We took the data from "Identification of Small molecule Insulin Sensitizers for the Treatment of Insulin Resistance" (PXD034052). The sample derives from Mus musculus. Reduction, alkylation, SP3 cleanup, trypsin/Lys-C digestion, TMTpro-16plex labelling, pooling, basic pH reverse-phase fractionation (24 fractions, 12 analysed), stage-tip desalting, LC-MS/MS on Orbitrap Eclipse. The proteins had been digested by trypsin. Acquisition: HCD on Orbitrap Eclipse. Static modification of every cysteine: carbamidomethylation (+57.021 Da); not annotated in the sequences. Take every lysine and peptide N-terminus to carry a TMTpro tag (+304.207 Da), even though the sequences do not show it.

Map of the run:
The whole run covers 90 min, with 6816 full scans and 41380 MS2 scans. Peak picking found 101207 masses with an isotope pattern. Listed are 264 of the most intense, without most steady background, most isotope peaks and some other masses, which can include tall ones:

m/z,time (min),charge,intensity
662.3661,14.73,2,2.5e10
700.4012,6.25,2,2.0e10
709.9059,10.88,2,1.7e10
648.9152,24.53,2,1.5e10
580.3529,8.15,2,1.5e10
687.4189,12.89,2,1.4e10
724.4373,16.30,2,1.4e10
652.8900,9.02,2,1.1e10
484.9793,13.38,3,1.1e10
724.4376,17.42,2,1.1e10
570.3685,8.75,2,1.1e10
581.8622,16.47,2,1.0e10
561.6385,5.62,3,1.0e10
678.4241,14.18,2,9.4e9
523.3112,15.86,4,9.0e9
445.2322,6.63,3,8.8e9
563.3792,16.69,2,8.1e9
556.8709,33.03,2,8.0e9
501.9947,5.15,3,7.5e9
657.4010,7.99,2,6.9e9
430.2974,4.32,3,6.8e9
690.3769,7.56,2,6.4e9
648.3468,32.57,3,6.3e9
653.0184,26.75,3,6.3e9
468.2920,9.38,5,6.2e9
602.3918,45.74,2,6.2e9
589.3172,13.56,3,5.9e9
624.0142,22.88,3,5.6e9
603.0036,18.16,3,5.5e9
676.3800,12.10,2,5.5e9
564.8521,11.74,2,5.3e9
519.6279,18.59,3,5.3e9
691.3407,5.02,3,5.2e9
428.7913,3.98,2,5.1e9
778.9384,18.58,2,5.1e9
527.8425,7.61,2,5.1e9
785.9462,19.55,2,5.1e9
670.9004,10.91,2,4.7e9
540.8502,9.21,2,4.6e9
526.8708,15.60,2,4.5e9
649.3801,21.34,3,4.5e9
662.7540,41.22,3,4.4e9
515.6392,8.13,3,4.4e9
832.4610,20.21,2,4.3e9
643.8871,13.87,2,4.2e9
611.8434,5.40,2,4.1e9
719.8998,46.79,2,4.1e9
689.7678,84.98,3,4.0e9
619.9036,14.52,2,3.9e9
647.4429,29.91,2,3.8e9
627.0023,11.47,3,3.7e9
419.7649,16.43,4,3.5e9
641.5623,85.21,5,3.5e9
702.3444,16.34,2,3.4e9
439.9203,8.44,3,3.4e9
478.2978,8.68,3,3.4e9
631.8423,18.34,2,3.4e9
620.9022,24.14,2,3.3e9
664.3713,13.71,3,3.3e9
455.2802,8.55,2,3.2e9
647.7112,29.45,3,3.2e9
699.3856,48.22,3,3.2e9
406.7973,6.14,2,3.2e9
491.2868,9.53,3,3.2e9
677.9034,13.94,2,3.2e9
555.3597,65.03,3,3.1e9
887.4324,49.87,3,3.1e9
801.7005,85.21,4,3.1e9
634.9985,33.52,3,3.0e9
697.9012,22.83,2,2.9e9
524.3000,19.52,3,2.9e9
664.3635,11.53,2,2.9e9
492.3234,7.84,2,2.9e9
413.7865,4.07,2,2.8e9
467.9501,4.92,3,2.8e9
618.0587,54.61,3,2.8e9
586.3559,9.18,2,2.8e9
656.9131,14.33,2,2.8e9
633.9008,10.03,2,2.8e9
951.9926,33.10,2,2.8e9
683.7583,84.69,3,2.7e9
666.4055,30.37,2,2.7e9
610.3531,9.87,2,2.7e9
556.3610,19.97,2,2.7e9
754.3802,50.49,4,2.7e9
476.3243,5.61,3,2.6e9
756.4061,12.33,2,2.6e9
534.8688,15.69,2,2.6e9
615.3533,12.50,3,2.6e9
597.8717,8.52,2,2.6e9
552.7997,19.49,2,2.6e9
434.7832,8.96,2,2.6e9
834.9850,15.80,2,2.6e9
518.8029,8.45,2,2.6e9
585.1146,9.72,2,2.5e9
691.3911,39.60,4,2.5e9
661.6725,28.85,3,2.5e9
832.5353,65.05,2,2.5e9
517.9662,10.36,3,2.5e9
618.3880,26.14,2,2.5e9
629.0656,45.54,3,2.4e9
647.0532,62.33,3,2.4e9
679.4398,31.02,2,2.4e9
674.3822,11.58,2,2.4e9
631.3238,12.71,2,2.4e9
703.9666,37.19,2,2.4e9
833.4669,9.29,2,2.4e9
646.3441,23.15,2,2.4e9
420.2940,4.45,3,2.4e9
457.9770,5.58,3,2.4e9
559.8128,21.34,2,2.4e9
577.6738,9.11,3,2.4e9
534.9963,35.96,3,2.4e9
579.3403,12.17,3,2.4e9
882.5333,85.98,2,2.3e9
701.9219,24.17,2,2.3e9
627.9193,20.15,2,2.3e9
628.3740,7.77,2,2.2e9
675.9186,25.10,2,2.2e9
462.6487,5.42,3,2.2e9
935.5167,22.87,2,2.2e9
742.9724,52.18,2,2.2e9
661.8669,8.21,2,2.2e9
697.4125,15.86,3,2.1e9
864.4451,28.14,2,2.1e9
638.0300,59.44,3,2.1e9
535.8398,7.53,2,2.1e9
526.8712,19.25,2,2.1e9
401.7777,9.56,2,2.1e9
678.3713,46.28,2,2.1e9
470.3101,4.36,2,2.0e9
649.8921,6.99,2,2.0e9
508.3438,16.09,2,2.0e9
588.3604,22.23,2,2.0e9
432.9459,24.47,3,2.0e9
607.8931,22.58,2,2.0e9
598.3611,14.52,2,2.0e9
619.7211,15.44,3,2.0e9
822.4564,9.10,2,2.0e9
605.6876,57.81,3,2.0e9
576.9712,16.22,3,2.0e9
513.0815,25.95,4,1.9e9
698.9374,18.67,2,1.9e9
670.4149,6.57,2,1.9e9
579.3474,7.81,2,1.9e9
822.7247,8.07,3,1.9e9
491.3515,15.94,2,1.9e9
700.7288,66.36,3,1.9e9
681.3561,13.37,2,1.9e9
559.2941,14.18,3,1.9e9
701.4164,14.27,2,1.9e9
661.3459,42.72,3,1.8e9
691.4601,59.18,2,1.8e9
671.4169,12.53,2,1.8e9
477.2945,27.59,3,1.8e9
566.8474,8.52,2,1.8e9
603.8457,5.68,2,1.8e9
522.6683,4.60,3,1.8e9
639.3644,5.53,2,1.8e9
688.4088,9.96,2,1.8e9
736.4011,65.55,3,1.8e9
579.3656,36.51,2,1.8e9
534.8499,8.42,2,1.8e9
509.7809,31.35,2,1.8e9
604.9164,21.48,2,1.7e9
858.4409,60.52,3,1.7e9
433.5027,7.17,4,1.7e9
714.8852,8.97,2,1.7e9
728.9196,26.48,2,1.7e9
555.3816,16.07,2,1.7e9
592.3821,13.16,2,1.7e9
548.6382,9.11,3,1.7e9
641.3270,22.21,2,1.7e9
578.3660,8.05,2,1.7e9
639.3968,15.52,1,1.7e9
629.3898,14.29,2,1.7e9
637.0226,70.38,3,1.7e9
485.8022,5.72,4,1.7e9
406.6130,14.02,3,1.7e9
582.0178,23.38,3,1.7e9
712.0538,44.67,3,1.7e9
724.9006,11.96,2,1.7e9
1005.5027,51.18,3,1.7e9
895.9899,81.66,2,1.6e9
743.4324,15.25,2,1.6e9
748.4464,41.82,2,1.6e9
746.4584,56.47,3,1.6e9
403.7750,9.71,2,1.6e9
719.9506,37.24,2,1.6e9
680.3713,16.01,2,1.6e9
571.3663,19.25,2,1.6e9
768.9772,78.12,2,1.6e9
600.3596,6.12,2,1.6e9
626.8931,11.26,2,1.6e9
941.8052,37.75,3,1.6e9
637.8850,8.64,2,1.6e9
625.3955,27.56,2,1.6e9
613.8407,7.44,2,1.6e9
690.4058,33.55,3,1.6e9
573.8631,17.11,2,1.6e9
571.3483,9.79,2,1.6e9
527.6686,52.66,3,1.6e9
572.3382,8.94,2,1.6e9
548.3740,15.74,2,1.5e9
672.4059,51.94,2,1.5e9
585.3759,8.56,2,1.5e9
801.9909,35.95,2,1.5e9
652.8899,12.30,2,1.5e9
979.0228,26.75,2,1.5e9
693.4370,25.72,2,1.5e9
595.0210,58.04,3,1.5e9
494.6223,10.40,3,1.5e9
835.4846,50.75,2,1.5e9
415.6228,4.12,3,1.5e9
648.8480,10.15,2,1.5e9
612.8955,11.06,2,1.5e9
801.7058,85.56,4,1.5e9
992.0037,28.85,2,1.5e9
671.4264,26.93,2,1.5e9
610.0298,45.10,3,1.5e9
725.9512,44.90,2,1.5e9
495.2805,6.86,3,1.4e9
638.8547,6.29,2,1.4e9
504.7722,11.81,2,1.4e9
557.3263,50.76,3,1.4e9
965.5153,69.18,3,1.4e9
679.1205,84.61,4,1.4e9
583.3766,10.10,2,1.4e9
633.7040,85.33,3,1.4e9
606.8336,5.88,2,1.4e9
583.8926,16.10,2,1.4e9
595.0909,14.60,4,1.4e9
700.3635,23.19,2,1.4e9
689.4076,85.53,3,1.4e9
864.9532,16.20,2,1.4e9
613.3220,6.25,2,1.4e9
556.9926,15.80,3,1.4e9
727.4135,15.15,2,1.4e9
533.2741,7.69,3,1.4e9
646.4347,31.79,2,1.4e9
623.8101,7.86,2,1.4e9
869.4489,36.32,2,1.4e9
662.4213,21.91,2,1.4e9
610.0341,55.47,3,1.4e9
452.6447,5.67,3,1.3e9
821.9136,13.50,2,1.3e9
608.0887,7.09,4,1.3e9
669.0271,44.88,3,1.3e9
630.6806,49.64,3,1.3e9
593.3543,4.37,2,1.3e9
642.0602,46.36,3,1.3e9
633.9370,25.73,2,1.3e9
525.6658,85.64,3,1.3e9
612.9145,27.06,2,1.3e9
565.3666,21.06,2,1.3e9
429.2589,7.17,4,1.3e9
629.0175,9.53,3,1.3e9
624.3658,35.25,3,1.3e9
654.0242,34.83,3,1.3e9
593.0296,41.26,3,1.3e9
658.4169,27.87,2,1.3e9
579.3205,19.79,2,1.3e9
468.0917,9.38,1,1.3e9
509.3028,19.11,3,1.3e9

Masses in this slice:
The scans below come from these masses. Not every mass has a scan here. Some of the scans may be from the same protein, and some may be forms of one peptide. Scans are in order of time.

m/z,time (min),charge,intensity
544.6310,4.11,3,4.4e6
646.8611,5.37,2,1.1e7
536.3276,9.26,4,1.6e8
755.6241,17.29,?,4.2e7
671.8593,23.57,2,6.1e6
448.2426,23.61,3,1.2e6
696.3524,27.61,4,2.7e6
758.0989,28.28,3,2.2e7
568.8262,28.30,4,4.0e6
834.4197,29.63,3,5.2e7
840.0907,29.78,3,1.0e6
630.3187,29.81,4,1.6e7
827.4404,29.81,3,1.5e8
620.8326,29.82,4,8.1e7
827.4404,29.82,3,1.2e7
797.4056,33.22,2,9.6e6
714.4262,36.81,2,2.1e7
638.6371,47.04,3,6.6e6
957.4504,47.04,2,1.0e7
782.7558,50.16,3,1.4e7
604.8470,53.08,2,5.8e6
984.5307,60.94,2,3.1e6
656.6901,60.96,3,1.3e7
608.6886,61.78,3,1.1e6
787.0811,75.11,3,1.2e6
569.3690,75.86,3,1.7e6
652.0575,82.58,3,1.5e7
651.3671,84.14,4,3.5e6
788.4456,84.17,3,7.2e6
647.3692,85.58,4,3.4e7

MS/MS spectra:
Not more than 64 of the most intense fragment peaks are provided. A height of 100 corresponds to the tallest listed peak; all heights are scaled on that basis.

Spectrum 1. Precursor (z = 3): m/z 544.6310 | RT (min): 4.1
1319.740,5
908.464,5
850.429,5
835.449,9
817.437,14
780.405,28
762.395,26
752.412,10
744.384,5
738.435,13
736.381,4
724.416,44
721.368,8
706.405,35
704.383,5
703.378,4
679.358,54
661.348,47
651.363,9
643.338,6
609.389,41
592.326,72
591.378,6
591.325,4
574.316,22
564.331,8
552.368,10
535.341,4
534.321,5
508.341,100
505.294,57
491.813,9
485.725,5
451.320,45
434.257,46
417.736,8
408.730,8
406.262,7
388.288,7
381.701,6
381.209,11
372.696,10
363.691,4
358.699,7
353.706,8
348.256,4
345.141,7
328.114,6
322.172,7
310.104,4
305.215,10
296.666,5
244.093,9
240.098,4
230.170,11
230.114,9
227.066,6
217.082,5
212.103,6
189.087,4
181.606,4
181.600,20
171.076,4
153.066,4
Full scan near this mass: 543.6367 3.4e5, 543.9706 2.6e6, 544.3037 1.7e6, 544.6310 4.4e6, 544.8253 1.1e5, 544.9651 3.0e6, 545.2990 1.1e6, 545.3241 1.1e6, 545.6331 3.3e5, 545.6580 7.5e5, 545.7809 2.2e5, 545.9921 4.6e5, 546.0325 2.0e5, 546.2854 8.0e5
Labelled peaks: internal ST-H2O = 171.076, internal ST = 189.087, internal TQ-H2O = 212.103, internal DT = 217.082, internal TQ = 230.114, internal QD = 244.093, cleaved tag = 305.215, internal TQD = 345.141, y4-H2O++ = 353.706, a1 = 406.262, y5-H2O++ = 417.736, b1 = 434.257, y1 = 451.320, b2 = 505.294, y2 = 508.341, a3 = 564.331, b3-H2O = 574.316, y3-H2O = 591.378, b3 = 592.326, y3 = 609.389, a4 = 651.363, b4-H2O = 661.348, b4 = 679.358, y4-H2O = 706.405, y4 = 724.416, a5 = 752.412, b5-H2O = 762.395, b5 = 780.405, y5-NH3 = 835.449, b6 = 908.464
Candidate: EASSTQDTGK (firm, 99%)
From: Tyrosine-protein kinase CSK (Csk, P41241)

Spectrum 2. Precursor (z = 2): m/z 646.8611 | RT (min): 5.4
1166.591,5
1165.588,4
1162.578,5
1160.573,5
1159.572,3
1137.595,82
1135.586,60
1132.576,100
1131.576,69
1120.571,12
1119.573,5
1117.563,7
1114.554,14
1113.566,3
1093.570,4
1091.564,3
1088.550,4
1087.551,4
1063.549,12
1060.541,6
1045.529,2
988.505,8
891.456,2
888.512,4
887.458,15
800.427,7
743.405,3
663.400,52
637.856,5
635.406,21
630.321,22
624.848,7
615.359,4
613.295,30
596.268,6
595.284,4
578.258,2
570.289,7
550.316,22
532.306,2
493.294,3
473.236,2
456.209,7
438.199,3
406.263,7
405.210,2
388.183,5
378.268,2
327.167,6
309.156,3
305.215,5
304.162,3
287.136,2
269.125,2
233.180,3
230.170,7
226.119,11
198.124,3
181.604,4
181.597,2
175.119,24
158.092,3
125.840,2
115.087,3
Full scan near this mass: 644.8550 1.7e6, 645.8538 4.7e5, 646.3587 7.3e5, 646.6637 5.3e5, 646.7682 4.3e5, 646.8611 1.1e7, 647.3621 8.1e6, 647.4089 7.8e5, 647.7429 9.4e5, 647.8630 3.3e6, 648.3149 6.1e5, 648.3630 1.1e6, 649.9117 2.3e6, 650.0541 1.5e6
Labelled peaks: y1-NH3 = 158.092, y1 = 175.119, y2-NH3 = 287.136, y2 = 304.162, cleaved tag = 305.215, internal PQT-H2O = 309.156, internal PQT = 327.167, a1 = 378.268, y3-NH3 = 388.183, y3 = 405.210, b1 = 406.263, internal PQTE = 456.209, b2 = 493.294, b3-H2O = 532.306, b3 = 550.316, y5-NH3 = 613.295, y5 = 630.321, a4 = 635.406, precursor-H2O++ = 637.856, b4 = 663.400, y6 = 743.405, y7 = 800.427, y8 = 887.458, b6 = 888.512
Candidate: TSGIPQTER (firm, 99%)
From: SAP domain-containing ribonucleoprotein (Sarnp, Q9D1J3)

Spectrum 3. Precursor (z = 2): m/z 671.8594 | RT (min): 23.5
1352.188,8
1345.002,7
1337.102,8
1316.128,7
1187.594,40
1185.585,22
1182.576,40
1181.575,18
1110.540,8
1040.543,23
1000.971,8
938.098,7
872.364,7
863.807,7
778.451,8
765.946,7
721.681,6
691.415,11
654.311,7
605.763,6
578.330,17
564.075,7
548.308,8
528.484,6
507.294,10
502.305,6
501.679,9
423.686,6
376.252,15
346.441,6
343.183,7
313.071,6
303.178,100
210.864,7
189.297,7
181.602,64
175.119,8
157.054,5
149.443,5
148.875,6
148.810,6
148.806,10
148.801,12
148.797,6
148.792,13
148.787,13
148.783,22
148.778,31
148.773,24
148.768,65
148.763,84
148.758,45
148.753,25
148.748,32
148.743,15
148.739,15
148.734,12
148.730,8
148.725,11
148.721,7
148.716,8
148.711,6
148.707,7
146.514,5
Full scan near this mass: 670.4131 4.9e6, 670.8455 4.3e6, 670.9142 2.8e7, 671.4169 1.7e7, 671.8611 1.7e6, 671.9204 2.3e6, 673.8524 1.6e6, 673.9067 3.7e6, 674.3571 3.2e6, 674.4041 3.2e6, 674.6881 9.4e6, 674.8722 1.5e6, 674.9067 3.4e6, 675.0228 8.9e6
Labelled peaks: y1 = 175.119, y2 = 303.178, b1 = 376.252, b2 = 507.294, b3 = 578.330, b4 = 691.415, b5 = 778.451, b7 = 1040.543
Candidate: AMALSFDQR (firm, 99%)
From: Lipopolysaccharide-responsive and beige-like anchor protein (Lrba, Q9ESE1)

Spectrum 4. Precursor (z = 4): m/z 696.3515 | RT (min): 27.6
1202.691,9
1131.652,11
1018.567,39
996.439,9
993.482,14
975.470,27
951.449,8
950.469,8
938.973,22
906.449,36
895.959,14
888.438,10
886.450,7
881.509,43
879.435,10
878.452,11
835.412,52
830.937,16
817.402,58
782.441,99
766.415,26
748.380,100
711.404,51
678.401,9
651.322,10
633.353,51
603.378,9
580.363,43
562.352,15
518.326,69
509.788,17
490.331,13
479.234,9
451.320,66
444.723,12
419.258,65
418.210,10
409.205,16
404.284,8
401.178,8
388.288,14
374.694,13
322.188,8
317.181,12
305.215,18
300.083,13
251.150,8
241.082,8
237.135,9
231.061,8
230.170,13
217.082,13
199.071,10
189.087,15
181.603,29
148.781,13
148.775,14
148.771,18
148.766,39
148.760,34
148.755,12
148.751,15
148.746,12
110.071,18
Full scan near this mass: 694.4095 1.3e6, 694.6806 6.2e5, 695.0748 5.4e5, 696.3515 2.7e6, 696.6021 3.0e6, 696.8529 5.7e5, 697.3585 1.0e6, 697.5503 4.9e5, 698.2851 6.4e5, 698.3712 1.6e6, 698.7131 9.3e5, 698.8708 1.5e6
Labelled peaks: immonium H = 110.071, internal SE-CO = 189.087, internal SE-H2O = 199.071, internal SE = 217.082, internal DD = 231.061, internal HV = 237.135, internal LH = 251.150, cleaved tag = 305.215, internal ALH = 322.188, internal SNQA = 401.178, b1 = 419.258, y1 = 451.320, a2 = 490.331, y6++ = 509.788, b2 = 518.326, y2-H2O = 562.352, y2 = 580.363, b3 = 633.353, y3 = 711.404, b4 = 748.380, y11++ = 766.415, y4 = 782.441, b5-H2O = 817.402, y12++ = 830.937, b5 = 835.412, a6 = 878.452, y5 = 881.509, y13-H2O++ = 886.450, b6-H2O = 888.438, b6 = 906.449, y14++ = 938.973, b15++ = 951.449, b7-H2O = 975.470, b7 = 993.482, y6 = 1018.567, y7 = 1131.652, y8 = 1202.691
Candidate: NVDDSASEESNQALHVAMEK (firm, 99%)
From: Golgin subfamily A member 2 (Golga2, Q921M4)

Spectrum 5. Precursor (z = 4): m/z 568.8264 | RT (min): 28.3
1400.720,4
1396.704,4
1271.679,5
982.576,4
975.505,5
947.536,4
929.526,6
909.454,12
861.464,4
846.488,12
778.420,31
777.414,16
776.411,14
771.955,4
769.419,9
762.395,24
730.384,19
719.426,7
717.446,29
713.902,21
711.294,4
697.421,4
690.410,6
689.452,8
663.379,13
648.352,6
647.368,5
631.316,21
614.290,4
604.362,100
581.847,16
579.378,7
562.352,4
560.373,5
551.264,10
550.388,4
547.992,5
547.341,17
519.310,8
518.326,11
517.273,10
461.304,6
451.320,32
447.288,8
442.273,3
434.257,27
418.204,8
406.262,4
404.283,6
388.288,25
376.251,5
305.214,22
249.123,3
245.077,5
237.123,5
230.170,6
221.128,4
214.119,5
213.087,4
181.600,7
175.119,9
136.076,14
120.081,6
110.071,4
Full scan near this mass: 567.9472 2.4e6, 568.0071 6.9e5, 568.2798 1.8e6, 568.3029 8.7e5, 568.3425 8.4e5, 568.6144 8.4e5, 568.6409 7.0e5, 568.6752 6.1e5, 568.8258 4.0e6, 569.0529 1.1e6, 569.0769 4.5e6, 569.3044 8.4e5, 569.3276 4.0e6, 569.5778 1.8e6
Labelled peaks: immonium Y = 136.076, y1 = 175.119, internal VN = 214.119, cleaved tag = 305.214, a1 = 406.262, y3 = 418.204, b1 = 434.257, y4 = 517.273, b2 = 547.341, y7++ = 581.847, b3 = 604.362, y5-NH3 = 614.290, y5 = 631.316, y8++ = 663.379, a4 = 689.452, internal TYK = 697.421, y9++ = 713.902, b4 = 717.446, y6 = 730.384, y10-H2O++ = 769.419, b8++ = 771.955, y10++ = 778.420, b5 = 846.488, b6-H2O = 929.526, b6 = 947.536
Candidate: ELGIETYKVNVNER (firm, 99%)
From: Amine oxidase [flavin-containing] A (Maoa, Q64133)

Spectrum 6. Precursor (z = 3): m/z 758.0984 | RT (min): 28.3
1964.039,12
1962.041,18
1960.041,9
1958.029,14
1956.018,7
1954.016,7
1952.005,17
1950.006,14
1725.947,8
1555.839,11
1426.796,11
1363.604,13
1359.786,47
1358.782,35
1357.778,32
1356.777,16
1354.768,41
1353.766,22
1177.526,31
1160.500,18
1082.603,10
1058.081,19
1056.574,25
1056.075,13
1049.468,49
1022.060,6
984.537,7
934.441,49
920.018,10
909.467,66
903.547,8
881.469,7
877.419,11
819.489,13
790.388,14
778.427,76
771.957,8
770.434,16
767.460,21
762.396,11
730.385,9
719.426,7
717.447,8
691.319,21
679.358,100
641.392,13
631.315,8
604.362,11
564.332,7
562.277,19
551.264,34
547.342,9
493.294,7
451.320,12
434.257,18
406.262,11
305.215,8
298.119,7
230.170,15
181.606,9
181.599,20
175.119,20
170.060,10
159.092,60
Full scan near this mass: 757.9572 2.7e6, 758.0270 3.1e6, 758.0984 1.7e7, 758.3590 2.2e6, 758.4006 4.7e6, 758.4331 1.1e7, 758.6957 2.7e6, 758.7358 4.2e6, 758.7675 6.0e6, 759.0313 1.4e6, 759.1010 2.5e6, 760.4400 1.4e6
The same neutral mass as scan 5, at another charge and at about the same time. Recurring here: scan 5's b2, b3, b4, b8++, y1, y5, y6 and y10++.
Labelled peaks: y1 = 175.119, cleaved tag = 305.215, a1 = 406.262, b1 = 434.257, b2 = 547.342, b3 = 604.362, y5 = 631.315, b4 = 717.447, y6 = 730.385, b8++ = 771.957, y10++ = 778.427, y13++ = 920.018, y9 = 1426.796, y10 = 1555.839, y12 = 1725.947
Candidate: ELGIETYKVNVNER (firm, 99%)
From: Amine oxidase [flavin-containing] A (Maoa, Q64133)

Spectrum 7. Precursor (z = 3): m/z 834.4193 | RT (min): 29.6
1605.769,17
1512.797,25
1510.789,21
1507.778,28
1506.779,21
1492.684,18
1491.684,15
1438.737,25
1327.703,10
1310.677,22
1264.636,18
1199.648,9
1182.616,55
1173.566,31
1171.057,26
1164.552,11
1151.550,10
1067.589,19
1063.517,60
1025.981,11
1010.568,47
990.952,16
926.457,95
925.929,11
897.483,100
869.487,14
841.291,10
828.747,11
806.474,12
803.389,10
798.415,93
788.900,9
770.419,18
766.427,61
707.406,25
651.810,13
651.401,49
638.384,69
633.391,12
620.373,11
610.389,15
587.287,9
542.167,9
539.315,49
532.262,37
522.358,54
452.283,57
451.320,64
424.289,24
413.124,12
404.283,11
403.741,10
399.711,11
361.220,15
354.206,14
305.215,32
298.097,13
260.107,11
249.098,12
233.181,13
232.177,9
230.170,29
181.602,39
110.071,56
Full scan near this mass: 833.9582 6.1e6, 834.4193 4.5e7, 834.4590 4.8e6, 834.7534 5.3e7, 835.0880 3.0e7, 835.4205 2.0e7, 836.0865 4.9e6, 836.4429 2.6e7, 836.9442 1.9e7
Labelled peaks: immonium H = 110.071, internal VC = 260.107, internal HC = 298.097, cleaved tag = 305.215, internal HCD = 413.124, a1 = 424.289, y1 = 451.320, b1 = 452.283, y2 = 522.358, y6++ = 532.262, b2 = 539.315, internal HCDE = 542.167, y7-H2O++ = 587.287, a3 = 610.389, b3-H2O = 620.373, y3-H2O = 633.391, b3 = 638.384, y3 = 651.401, y8-NH3++ = 651.810, y4 = 766.427, a4 = 770.419, b4 = 798.415, precursor-NH3+++ = 828.747, a5 = 869.487, b5 = 897.483, b13++ = 925.929, y5 = 926.457, b6 = 1010.568, y6 = 1063.517, b7 = 1067.589, y7-H2O = 1173.566, b8 = 1182.616, b9 = 1310.677, b10 = 1438.737, y10 = 1491.684, y10 iso1 = 1492.684
Candidate: FSVCVLGDQQHCDEAK (firm, 99%)
From: a variant or close relative of Large ribosomal subunit protein uL1 (Rpl10a, P53026)

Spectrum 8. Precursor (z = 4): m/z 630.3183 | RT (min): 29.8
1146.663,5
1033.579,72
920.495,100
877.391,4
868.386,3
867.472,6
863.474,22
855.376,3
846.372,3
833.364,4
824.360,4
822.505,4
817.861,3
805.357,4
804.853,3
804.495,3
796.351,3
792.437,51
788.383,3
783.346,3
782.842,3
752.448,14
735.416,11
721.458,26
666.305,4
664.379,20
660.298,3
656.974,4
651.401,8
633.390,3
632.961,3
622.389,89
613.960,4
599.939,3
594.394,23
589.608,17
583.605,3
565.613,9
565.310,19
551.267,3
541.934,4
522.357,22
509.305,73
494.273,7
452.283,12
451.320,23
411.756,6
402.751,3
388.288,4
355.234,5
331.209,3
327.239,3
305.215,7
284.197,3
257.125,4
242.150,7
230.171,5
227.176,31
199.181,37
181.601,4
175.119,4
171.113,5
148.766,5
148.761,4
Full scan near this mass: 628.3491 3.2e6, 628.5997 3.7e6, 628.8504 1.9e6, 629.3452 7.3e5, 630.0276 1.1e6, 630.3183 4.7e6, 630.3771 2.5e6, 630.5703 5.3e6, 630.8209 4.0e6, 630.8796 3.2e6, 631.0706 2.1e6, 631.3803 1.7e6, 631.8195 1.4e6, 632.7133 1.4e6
Labelled peaks: cleaved tag = 305.215, y1 = 451.320, b1 = 452.283, b2 = 509.305, y2 = 522.357, a3 = 594.394, b3 = 622.389, y3-H2O = 633.390, y3 = 651.401, b4 = 721.458, y4-NH3 = 735.416, y4 = 752.448, y13-H2O++ = 796.351, b5-H2O = 804.495, y13++ = 805.357, b5 = 822.505, y5 = 867.472
Candidate: FGIVTSSAGTGTTEDTEAK and a calcium ion in place of two protons (+37.947 Da), position not fixed by the fragments (good, 90%)
From: SAP domain-containing ribonucleoprotein (Sarnp, Q9D1J3)

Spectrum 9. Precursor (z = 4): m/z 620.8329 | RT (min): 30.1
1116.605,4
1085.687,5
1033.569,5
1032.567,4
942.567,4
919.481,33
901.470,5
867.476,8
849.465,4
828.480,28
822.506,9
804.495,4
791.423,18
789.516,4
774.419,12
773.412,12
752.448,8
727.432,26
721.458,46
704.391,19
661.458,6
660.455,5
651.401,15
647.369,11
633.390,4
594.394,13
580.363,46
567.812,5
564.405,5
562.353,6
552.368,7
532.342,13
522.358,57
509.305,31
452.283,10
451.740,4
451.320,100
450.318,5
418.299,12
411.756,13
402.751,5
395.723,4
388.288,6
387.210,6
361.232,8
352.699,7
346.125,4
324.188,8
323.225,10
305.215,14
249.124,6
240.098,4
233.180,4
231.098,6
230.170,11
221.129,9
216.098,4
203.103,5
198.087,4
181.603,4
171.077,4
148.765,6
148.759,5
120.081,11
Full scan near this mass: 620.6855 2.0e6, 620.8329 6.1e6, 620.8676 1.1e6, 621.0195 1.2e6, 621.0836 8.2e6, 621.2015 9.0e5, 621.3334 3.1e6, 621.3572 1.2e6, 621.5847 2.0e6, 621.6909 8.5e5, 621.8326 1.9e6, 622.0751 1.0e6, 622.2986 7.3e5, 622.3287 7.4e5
Relative to scan 8, the neutral mass is about 37.94 Da lighter. The peaks in common include that scan's b2, b4, b5, y1, y2, y3, y4 and y5.
Labelled peaks: immonium F = 120.081, internal SAG-H2O = 198.087, internal TT = 203.103, internal SAG = 216.098, internal TE = 231.098, cleaved tag = 305.215, internal TED = 346.125, y1 = 451.320, b1 = 452.283, b2 = 509.305, y2 = 522.358, a3 = 594.394, y3-H2O = 633.390, y3 = 651.401, b4 = 721.458, y4 = 752.448, b5-H2O = 804.495, b5 = 822.506, y5-H2O = 849.465, y5 = 867.476
Candidate: FGIVTSSAGTGTTEDTEAK (firm, 99%)
From: SAP domain-containing ribonucleoprotein (Sarnp, Q9D1J3)

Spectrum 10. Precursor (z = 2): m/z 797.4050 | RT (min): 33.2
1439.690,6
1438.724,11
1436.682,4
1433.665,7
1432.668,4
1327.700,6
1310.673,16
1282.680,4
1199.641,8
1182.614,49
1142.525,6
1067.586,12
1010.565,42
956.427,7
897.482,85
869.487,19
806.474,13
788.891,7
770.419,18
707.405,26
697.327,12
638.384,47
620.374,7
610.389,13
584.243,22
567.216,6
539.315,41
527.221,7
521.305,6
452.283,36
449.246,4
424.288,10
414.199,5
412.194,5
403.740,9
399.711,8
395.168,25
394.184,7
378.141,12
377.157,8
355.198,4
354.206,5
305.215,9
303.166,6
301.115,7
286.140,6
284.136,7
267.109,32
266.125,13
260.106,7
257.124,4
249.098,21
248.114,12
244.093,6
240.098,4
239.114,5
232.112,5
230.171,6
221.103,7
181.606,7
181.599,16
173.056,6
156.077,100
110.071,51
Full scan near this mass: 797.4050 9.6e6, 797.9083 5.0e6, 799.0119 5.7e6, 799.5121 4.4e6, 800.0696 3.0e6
Compared with scan 7, the neutral mass is about 907.44 Da lighter. Shared peaks include that scan's b2, b3, b5, b6, b7, b8, b9 and b10. Moved by the same mass: that scan's y6 to 156.077 (y1 here), y10 to 584.243 (y5 here).
Labelled peaks: immonium H = 110.071, y1 = 156.077, internal GD = 173.056, internal VC-CO = 232.112, internal DQ = 244.093, internal QQ = 257.124, internal VC = 260.106, y2-H2O = 266.125, y2-NH3 = 267.109, y2 = 284.136, internal LGD = 286.140, internal GDQ = 301.115, cleaved tag = 305.215, y3-H2O = 394.184, y3-NH3 = 395.168, y3 = 412.194, internal LGDQ = 414.199, a1 = 424.288, b1 = 452.283, b2-H2O = 521.305, y4 = 527.221, b2 = 539.315, y5-NH3 = 567.216, y5 = 584.243, a3 = 610.389, b3-H2O = 620.374, b3 = 638.384, y6 = 697.327, precursor-NH3++ = 788.891, a5 = 869.487, b5 = 897.482, y8 = 956.427, b6 = 1010.565, b7 = 1067.586, y10 = 1142.525, b8 = 1182.614, a9 = 1282.680, b9 = 1310.673, b10 = 1438.724
Candidate: FSVCVLGDQQH (firm, 99%)
From: Large ribosomal subunit protein uL1 (Rpl10a, P53026)

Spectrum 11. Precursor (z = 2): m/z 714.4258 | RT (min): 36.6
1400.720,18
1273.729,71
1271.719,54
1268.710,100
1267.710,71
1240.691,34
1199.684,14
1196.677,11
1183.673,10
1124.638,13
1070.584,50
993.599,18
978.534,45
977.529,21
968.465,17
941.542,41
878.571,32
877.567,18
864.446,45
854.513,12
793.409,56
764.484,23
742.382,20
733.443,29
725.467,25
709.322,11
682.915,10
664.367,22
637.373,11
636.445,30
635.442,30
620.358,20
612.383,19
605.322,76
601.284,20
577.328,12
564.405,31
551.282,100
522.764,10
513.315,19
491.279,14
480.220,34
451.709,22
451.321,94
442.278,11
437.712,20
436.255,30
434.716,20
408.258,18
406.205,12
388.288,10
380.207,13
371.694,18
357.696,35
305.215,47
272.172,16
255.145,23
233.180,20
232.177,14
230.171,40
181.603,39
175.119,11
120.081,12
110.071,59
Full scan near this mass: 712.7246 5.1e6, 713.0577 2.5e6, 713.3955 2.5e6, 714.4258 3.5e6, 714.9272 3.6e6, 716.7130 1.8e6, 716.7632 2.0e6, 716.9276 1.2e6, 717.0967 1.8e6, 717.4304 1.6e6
Labelled peaks: cleaved tag = 305.215, a1 = 408.258, b1 = 436.255, y1 = 451.321, b2 = 551.282, y2 = 564.405, y3 = 635.442, b3 = 664.367, y4 = 764.484, b4 = 793.409, b5 = 864.446, y5 = 877.567, b6 = 977.529
Candidate: MDIEALK (firm, 99%)
From: Large ribosomal subunit protein uL1 (Rpl10a, P53026)

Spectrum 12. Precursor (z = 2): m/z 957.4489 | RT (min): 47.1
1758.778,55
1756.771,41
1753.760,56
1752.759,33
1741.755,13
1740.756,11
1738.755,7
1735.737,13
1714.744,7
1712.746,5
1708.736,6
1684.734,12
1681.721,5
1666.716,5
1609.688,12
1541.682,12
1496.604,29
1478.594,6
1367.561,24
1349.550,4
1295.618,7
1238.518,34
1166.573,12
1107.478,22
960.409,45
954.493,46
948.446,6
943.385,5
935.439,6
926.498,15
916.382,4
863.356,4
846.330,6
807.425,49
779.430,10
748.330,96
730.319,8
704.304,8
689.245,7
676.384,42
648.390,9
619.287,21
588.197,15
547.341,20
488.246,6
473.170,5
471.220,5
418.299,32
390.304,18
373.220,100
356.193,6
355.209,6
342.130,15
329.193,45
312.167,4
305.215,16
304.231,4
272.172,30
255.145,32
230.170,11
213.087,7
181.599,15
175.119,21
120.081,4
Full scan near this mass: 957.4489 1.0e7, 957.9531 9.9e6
Labelled peaks: immonium F = 120.081, y1 = 175.119, internal PD = 213.087, y2-NH3 = 255.145, y2 = 272.172, cleaved tag = 305.215, internal PDE = 342.130, y3-H2O = 355.209, y3-NH3 = 356.193, y3 = 373.220, a1 = 390.304, b1 = 418.299, y4-NH3 = 471.220, internal PDEM = 473.170, y4 = 488.246, b2 = 547.341, internal PDEMD = 588.197, y5 = 619.287, a3 = 648.390, b3 = 676.384, internal PDEMDT = 689.245, y6-H2O = 730.319, y6 = 748.330, a4 = 779.430, b4 = 807.425, y7-NH3 = 846.330, y7 = 863.356, a5 = 926.498, y8-NH3 = 943.385, precursor-H2O++ = 948.446, b5 = 954.493, y8 = 960.409, y9 = 1107.478, b7 = 1166.573, y10 = 1238.518, b8 = 1295.618, y11-H2O = 1349.550, y11 = 1367.561, y12-H2O = 1478.594, y12 = 1496.604, b10 = 1541.682
Candidate: LEEMFPDEMDTPR (firm, 99%)
From: Pre-rRNA-processing protein TSR1 homolog (Tsr1, Q5SWD9)

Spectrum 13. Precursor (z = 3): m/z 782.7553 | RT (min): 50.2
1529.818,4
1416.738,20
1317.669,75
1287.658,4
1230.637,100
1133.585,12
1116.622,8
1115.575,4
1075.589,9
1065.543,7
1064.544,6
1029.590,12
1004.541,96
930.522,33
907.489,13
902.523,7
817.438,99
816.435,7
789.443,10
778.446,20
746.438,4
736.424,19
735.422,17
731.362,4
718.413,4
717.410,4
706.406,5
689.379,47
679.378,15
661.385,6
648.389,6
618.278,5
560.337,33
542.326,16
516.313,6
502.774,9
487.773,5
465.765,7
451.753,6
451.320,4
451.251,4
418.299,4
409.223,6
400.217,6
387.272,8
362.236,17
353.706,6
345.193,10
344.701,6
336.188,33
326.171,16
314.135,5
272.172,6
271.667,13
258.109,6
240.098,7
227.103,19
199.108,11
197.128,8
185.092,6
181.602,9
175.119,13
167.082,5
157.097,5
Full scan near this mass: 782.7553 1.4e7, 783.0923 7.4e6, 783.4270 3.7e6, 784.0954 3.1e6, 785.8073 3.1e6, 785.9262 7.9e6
Labelled peaks: internal SP-CO = 157.097, internal SP-H2O = 167.082, y1 = 175.119, internal SP = 185.092, internal PT = 199.108, internal PE = 227.103, internal EQ-H2O = 240.098, internal EQ = 258.109, internal SPE = 314.135, internal PEV = 326.171, b1 = 362.236, y3 = 387.272, y8++ = 502.774, y4 = 516.313, b3-H2O = 542.326, b3 = 560.337, internal PEVYE = 618.278, a4 = 661.385, y5 = 679.378, b4 = 689.379, internal PEVYEI = 731.362, y6 = 778.446, a5 = 789.443, b5 = 817.438, a6 = 902.523, y7 = 907.489, b6 = 930.522, y8 = 1004.541, b7 = 1029.590, y9-H2O = 1115.575, b8 = 1116.622, y9 = 1133.585, y10 = 1230.637, y11 = 1317.669, y12 = 1416.738, y13 = 1529.818
Candidate: GPTEQLVSPEPEVYEIVR (firm, 99%)
From: Protein phosphatase 1B (Ppm1b, P36993)

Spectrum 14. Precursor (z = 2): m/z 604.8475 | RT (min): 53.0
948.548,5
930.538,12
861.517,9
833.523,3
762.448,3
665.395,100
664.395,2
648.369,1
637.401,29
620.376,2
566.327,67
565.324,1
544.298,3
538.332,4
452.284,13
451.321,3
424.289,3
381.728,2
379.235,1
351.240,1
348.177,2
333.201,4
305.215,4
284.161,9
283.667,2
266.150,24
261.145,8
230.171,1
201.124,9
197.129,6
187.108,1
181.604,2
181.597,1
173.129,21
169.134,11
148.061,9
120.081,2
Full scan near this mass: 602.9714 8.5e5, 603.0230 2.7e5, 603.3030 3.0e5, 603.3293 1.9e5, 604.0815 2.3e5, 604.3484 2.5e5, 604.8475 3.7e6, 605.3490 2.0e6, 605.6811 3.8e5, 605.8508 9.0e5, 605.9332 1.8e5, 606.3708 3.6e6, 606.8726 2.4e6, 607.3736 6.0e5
Labelled peaks: immonium F = 120.081, y1 = 148.061, internal VP-CO = 169.134, internal SL-CO = 173.129, internal VS = 187.108, internal VP = 197.129, internal SL = 201.124, y2 = 261.145, internal PVS-H2O = 266.150, internal PVS = 284.161, cleaved tag = 305.215, y3 = 348.177, a1 = 424.289, b1 = 452.284, a2 = 538.332, y5 = 544.298, b2 = 566.327, a3 = 637.401, b3-NH3 = 648.369, b3 = 665.395, b4 = 762.448, a5 = 833.523, b5 = 861.517, b6-H2O = 930.538, b6 = 948.548
Candidate: FNVPVSLE (firm, 99%)
From: SAP domain-containing ribonucleoprotein (Sarnp, Q9D1J3)

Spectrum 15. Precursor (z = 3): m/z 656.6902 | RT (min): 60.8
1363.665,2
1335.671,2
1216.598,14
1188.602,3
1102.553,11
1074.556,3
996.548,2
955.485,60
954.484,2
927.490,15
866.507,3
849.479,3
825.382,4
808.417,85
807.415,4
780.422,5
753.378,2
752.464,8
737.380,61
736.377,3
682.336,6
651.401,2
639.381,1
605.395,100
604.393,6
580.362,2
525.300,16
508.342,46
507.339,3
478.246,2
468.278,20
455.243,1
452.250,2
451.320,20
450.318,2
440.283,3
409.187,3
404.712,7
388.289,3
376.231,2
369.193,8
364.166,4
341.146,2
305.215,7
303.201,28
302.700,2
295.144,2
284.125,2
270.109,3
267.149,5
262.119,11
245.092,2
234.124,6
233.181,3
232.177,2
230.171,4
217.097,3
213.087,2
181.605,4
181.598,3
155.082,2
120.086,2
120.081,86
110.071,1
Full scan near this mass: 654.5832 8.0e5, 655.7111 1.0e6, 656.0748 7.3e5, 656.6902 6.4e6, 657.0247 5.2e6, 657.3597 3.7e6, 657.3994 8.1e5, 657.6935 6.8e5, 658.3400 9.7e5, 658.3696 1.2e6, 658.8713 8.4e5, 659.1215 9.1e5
Labelled peaks: immonium F = 120.081, internal GP = 155.082, internal PD = 213.087, internal FN-CO = 234.124, internal FN = 262.119, internal FF-CO = 267.149, internal GPD = 270.109, internal PDA = 284.125, internal FF = 295.144, y3++ = 303.201, cleaved tag = 305.215, internal GPDA = 341.146, internal FFN = 409.187, a1 = 440.283, y1 = 451.320, b1 = 468.278, y2 = 508.342, b2 = 525.300, y3 = 605.395, b4 = 737.380, y4 = 752.464, a5 = 780.422, b5 = 808.417, y5-NH3 = 849.479, y5 = 866.507, a6 = 927.490, b6 = 955.485, y6-NH3 = 996.548, a7 = 1074.556, b7 = 1102.553, a8 = 1188.602, b8 = 1216.598, a9 = 1335.671, b9 = 1363.665
Candidate: YGPDAFFNFPGK (firm, 99%)
From: Lipopolysaccharide-responsive and beige-like anchor protein (Lrba, Q9ESE1)

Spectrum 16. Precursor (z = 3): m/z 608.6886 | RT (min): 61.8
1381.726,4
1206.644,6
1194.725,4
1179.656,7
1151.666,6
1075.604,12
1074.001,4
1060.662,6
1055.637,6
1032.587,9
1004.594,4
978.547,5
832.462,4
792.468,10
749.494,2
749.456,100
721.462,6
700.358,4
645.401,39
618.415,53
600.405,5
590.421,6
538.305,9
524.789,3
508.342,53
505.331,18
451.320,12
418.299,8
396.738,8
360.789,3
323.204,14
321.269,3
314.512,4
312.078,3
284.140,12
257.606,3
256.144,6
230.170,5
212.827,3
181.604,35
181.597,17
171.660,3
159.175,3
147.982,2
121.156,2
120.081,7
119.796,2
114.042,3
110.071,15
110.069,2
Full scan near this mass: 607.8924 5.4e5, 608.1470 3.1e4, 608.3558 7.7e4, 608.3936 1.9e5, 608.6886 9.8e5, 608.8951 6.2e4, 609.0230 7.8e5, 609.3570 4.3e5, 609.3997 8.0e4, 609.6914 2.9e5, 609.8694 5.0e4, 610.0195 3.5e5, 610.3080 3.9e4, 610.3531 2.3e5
Labelled peaks: immonium H = 110.071, immonium F = 120.081, internal PW-CO = 256.144, internal PW = 284.140, y3++ = 323.204, y4++ = 396.738, b1 = 418.299, y1 = 451.320, b2 = 505.331, y2 = 508.342, y6++ = 538.305, a3 = 590.421, b3-H2O = 600.405, b3 = 618.415, y3 = 645.401, a4 = 721.462, b4 = 749.456, y4 = 792.468, y5 = 978.547, a6 = 1004.594, b6 = 1032.587, y6 = 1075.604, a7 = 1151.666, b7 = 1179.656, y7 = 1206.644
Candidate: LSLMPWFHGK (firm, 99%)
From: Tyrosine-protein kinase CSK (Csk, P41241) (or a close relative)

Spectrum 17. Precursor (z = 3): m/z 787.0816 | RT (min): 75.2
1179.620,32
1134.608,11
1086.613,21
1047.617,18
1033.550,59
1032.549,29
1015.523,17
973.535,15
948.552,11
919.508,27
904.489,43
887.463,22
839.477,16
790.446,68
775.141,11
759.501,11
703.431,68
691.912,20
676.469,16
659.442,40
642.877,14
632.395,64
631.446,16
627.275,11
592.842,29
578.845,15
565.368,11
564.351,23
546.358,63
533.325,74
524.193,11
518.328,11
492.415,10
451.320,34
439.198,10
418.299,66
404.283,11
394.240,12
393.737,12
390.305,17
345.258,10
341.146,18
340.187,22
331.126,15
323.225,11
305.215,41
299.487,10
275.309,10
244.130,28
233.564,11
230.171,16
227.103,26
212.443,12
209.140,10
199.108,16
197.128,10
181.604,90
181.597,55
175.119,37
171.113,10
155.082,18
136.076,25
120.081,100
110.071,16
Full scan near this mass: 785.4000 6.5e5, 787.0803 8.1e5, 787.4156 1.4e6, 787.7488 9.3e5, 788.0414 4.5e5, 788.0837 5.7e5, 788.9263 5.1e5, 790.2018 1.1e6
Labelled peaks: immonium F = 120.081, immonium Y = 136.076, internal VA = 171.113, y1 = 175.119, internal PE-CO = 199.108, internal PE = 227.103, cleaved tag = 305.215, internal TDN = 331.126, internal PEL = 340.187, internal NPE = 341.146, a1 = 390.305, b1 = 418.299, b2 = 533.325, y4 = 564.351, b3 = 632.395, b4 = 703.431, y6 = 790.446, y7-NH3 = 887.463, y7 = 904.489, b6 = 919.508, y8 = 1032.549, b7 = 1033.550, y9 = 1179.620
Candidate: LDVATDNFFQNPELYIR (firm, 99%)
From: DCN1-like protein 1 (Dcun1d1, Q9QZ73)

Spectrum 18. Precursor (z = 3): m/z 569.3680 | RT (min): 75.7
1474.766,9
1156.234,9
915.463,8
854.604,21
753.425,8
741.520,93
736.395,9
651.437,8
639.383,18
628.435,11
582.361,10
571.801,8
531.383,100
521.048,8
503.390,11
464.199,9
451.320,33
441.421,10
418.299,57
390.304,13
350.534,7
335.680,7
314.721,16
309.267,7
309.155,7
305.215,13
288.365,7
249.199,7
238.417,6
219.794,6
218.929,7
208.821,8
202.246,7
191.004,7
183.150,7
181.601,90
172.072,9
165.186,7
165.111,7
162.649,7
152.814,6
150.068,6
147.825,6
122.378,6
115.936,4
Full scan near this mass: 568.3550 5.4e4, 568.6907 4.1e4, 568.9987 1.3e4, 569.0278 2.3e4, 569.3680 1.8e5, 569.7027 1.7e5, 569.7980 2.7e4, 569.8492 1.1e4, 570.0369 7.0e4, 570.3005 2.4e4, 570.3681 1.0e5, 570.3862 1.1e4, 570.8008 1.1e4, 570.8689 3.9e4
Labelled peaks: internal NG = 172.072, cleaved tag = 305.215, a1 = 390.304, b1 = 418.299, y1 = 451.320, a2 = 503.390, b2 = 531.383, y2 = 582.361, b3 = 628.435, y3 = 639.383, y4-NH3 = 736.395, b4 = 741.520, y4 = 753.425, b5 = 854.604
Candidate: LIPILVNGMK (firm, 99%)
From: Transportin-2 (Tnpo2, Q99LG2)

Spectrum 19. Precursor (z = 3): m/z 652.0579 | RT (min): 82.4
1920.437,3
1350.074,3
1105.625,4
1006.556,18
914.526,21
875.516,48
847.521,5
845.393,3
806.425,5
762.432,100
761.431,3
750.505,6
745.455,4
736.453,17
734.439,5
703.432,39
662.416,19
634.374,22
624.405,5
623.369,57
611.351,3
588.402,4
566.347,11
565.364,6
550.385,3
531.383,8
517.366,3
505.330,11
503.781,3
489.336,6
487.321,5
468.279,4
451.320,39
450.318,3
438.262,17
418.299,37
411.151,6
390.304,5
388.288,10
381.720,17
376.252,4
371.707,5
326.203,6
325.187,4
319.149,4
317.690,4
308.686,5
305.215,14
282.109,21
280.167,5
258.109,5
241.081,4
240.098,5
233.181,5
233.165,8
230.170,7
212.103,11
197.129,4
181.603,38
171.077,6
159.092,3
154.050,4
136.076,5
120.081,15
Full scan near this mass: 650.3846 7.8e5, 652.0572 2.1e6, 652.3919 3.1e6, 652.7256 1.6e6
Labelled peaks: internal EQ-H2O = 240.098, internal EQ = 258.109, cleaved tag = 305.215, a1 = 390.304, b1 = 418.299, y1 = 451.320, b2-H2O = 487.321, b2 = 505.330, y2 = 566.347, y3 = 623.369, b3 = 634.374, a4 = 734.439, y4 = 736.453, b4 = 762.432, a5 = 847.521, b5 = 875.516, b6 = 1006.556, b7 = 1105.625
Candidate: ISEQIMVLLGDK (firm, 99%)
From: Amine oxidase [flavin-containing] A (Maoa, Q64133)

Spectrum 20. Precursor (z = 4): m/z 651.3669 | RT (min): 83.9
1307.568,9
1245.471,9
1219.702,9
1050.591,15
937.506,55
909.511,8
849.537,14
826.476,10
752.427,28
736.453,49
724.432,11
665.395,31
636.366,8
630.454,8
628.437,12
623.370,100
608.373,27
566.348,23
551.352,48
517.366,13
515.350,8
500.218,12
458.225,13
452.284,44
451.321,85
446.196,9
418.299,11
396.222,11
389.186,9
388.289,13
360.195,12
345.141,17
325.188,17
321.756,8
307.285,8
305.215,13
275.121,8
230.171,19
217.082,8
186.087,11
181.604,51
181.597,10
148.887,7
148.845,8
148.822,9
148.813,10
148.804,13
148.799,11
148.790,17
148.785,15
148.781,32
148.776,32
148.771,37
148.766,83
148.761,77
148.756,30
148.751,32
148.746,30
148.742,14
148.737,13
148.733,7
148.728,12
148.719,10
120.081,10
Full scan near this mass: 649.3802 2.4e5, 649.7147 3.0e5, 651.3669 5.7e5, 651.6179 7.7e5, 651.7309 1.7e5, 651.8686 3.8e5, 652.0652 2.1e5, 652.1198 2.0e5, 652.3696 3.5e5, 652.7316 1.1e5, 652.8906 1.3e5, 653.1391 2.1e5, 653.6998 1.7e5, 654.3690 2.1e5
Compared with scan 19, this peptide measures about 648.29 Da heavier. The peaks in common include scan 19's y1, y2, y3 and y4.
Labelled peaks: immonium F = 120.081, cleaved tag = 305.215, internal SEQ = 345.141, internal IM[Oxidation]V = 360.195, internal QIM[Oxidation] = 389.186, y1 = 451.321, b1 = 452.284, internal QISE = 458.225, b2 = 551.352, y2 = 566.348, b3 = 608.373, y3 = 623.370, b4 = 665.395, a5 = 724.432, y4 = 736.453, b5 = 752.427, y5 = 849.537, a7 = 909.511, b7 = 937.506, b8 = 1050.591
Candidate: FVGGSGQISEQIM[Oxidation]VLLGDK (firm, 99%)
From: Amine oxidase [flavin-containing] A (Maoa, Q64133)

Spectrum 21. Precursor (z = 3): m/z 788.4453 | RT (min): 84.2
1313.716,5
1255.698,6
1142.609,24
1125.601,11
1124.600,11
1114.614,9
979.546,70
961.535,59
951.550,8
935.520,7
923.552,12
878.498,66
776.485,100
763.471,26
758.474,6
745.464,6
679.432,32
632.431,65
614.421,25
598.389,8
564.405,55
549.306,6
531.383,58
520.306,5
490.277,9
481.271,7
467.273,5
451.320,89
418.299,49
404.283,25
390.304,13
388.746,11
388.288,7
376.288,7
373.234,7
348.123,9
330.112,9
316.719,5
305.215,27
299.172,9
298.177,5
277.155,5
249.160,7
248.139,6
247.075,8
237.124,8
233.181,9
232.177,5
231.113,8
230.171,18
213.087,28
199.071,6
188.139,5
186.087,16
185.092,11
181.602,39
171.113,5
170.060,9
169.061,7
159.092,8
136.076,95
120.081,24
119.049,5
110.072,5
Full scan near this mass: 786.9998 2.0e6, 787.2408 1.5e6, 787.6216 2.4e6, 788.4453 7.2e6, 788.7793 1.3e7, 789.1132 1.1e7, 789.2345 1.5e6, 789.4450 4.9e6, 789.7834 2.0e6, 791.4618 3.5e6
Labelled peaks: immonium F = 120.081, immonium Y = 136.076, internal LG = 171.113, internal PD-CO = 185.092, internal GQ = 186.087, internal PD = 213.087, internal MD = 247.075, internal YL-CO = 249.160, internal YL = 277.155, internal LGQ = 299.172, cleaved tag = 305.215, internal TMD-H2O = 330.112, internal TMD = 348.123, y4++ = 388.746, a1 = 390.304, b1 = 418.299, y1 = 451.320, b2 = 531.383, y2 = 564.405, b3-H2O = 614.421, b3 = 632.431, y3 = 679.432, b4-H2O = 745.464, y4-H2O = 758.474, b4 = 763.471, y4 = 776.485, b5 = 878.498, y5 = 923.552, a6 = 951.550, b6-H2O = 961.535, b6 = 979.546, a7 = 1114.614, b7-H2O = 1124.600, b7-H2O iso1 = 1125.601, b7 = 1142.609, b8 = 1255.698
Candidate: LLTMDTYLGQFPDIK (firm, 99%)
From: Myc box-dependent-interacting protein 1 (Bin1, O08539)

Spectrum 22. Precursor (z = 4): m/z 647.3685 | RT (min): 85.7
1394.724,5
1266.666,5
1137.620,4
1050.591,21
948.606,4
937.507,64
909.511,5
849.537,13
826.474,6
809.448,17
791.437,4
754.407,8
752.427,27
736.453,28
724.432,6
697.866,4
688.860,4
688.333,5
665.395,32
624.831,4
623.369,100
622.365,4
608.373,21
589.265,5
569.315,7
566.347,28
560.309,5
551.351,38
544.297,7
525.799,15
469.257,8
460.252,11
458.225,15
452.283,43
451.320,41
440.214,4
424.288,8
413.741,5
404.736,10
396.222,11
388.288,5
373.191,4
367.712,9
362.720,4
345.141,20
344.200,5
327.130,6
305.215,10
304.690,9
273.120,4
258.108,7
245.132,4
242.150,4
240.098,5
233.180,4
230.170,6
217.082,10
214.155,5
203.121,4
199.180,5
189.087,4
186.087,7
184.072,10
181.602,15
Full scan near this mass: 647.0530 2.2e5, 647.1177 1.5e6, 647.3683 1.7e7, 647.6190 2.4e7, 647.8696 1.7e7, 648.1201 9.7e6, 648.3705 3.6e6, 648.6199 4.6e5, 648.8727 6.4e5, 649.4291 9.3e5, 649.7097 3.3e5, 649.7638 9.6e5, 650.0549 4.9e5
Against scan 20, this peptide measures about 15.99 Da lighter. The peaks in common include scan 20's b5, b7, b8, y1, y2, y3, y4 and y5.
Labelled peaks: internal GQ = 186.087, internal SE-CO = 189.087, internal QI-CO = 214.155, internal SE = 217.082, internal EQ-H2O = 240.098, internal QI = 242.150, internal IM = 245.132, internal EQ = 258.108, internal SGQ = 273.120, cleaved tag = 305.215, internal SEQ-H2O = 327.130, internal IMV = 344.200, internal SEQ = 345.141, internal QIM = 373.191, a1 = 424.288, y1 = 451.320, b1 = 452.283, internal QISE = 458.225, b2 = 551.351, y2 = 566.347, b3 = 608.373, y3 = 623.369, b4 = 665.395, a5 = 724.432, y4 = 736.453, b5 = 752.427, b6-H2O = 791.437, b6 = 809.448, y5 = 849.537, y14-NH3++ = 909.511, b7 = 937.507, y6 = 948.606, b8 = 1050.591, b9 = 1137.620, b10 = 1266.666, b11 = 1394.724
Candidate: FVGGSGQISEQIMVLLGDK (firm, 99%)
From: Amine oxidase [flavin-containing] A (Maoa, Q64133)

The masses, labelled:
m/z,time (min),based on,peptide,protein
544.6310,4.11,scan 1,EASSTQDTGK,Csk
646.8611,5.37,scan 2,TSGIPQTER,Sarnp
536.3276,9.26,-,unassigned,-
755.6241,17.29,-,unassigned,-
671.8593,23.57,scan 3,AMALSFDQR,Lrba
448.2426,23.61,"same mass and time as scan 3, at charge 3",AMALSFDQR,Lrba
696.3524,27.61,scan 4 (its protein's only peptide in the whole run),NVDDSASEESNQALHVAMEK,Golga2 (rests on one peptide)
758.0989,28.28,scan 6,ELGIETYKVNVNER,Maoa
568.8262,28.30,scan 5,ELGIETYKVNVNER,Maoa
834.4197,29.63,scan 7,FSVCVLGDQQHCDEAK,a variant or close relative of Rpl10a
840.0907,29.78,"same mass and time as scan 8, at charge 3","FGIVTSSAGTGTTEDTEAK, carrying a calcium ion in place of two protons (+37.947 Da) at an undetermined site",Sarnp
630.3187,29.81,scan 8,"FGIVTSSAGTGTTEDTEAK and a calcium ion in place of two protons (+37.947 Da), position not fixed by the fragments",Sarnp
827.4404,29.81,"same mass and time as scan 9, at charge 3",FGIVTSSAGTGTTEDTEAK,Sarnp
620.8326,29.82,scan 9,FGIVTSSAGTGTTEDTEAK,Sarnp
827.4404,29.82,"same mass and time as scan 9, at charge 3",FGIVTSSAGTGTTEDTEAK,Sarnp
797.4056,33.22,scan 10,FSVCVLGDQQH,Rpl10a
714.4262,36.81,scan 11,MDIEALK,Rpl10a
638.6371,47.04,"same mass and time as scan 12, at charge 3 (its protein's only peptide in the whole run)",LEEMFPDEMDTPR,Tsr1 (rests on one peptide)
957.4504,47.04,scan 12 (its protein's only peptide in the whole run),LEEMFPDEMDTPR,Tsr1 (rests on one peptide)
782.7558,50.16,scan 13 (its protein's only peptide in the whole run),GPTEQLVSPEPEVYEIVR,Ppm1b (rests on one peptide)
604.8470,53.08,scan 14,FNVPVSLE,Sarnp
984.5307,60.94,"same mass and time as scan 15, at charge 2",YGPDAFFNFPGK,Lrba
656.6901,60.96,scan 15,YGPDAFFNFPGK,Lrba
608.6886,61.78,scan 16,LSLMPWFHGK,Csk (or a close relative)
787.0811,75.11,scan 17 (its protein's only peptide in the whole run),LDVATDNFFQNPELYIR,Dcun1d1 (rests on one peptide)
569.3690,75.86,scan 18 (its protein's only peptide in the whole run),LIPILVNGMK,Tnpo2 (rests on one peptide)
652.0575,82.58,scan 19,ISEQIMVLLGDK,Maoa
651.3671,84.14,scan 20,FVGGSGQISEQIM[Oxidation]VLLGDK,Maoa
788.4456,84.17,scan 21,LLTMDTYLGQFPDIK,Bin1
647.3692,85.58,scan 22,FVGGSGQISEQIMVLLGDK,Maoa

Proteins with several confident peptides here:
- Scans 1 and 16: 2 peptides of Tyrosine-protein kinase CSK (Csk, P41241). These scans cover residues 77-86 and 338-347 of its 450 residues. 1 of the peptides could also come from a close relative.
- Scans 2, 8, 9 and 14: 3 peptides of SAP domain-containing ribonucleoprotein (Sarnp, Q9D1J3). These scans cover residues 94-102, 110-117 and 181-199 of its 210 residues.
- Scans 3 and 15: 2 peptides of Lipopolysaccharide-responsive and beige-like anchor protein (Lrba, Q9ESE1). These scans cover residues 201-212 and 2819-2827 of its 2856 residues.
- Scans 5, 6, 19, 20 and 22: 3 peptides of Amine oxidase [flavin-containing] A (Maoa, Q64133). These scans cover residues 83-96 and 219-237 of its 526 residues.
- Scans 7, 10 and 11: 3 peptides of Large ribosomal subunit protein uL1 (Rpl10a, P53026) or of its close relatives.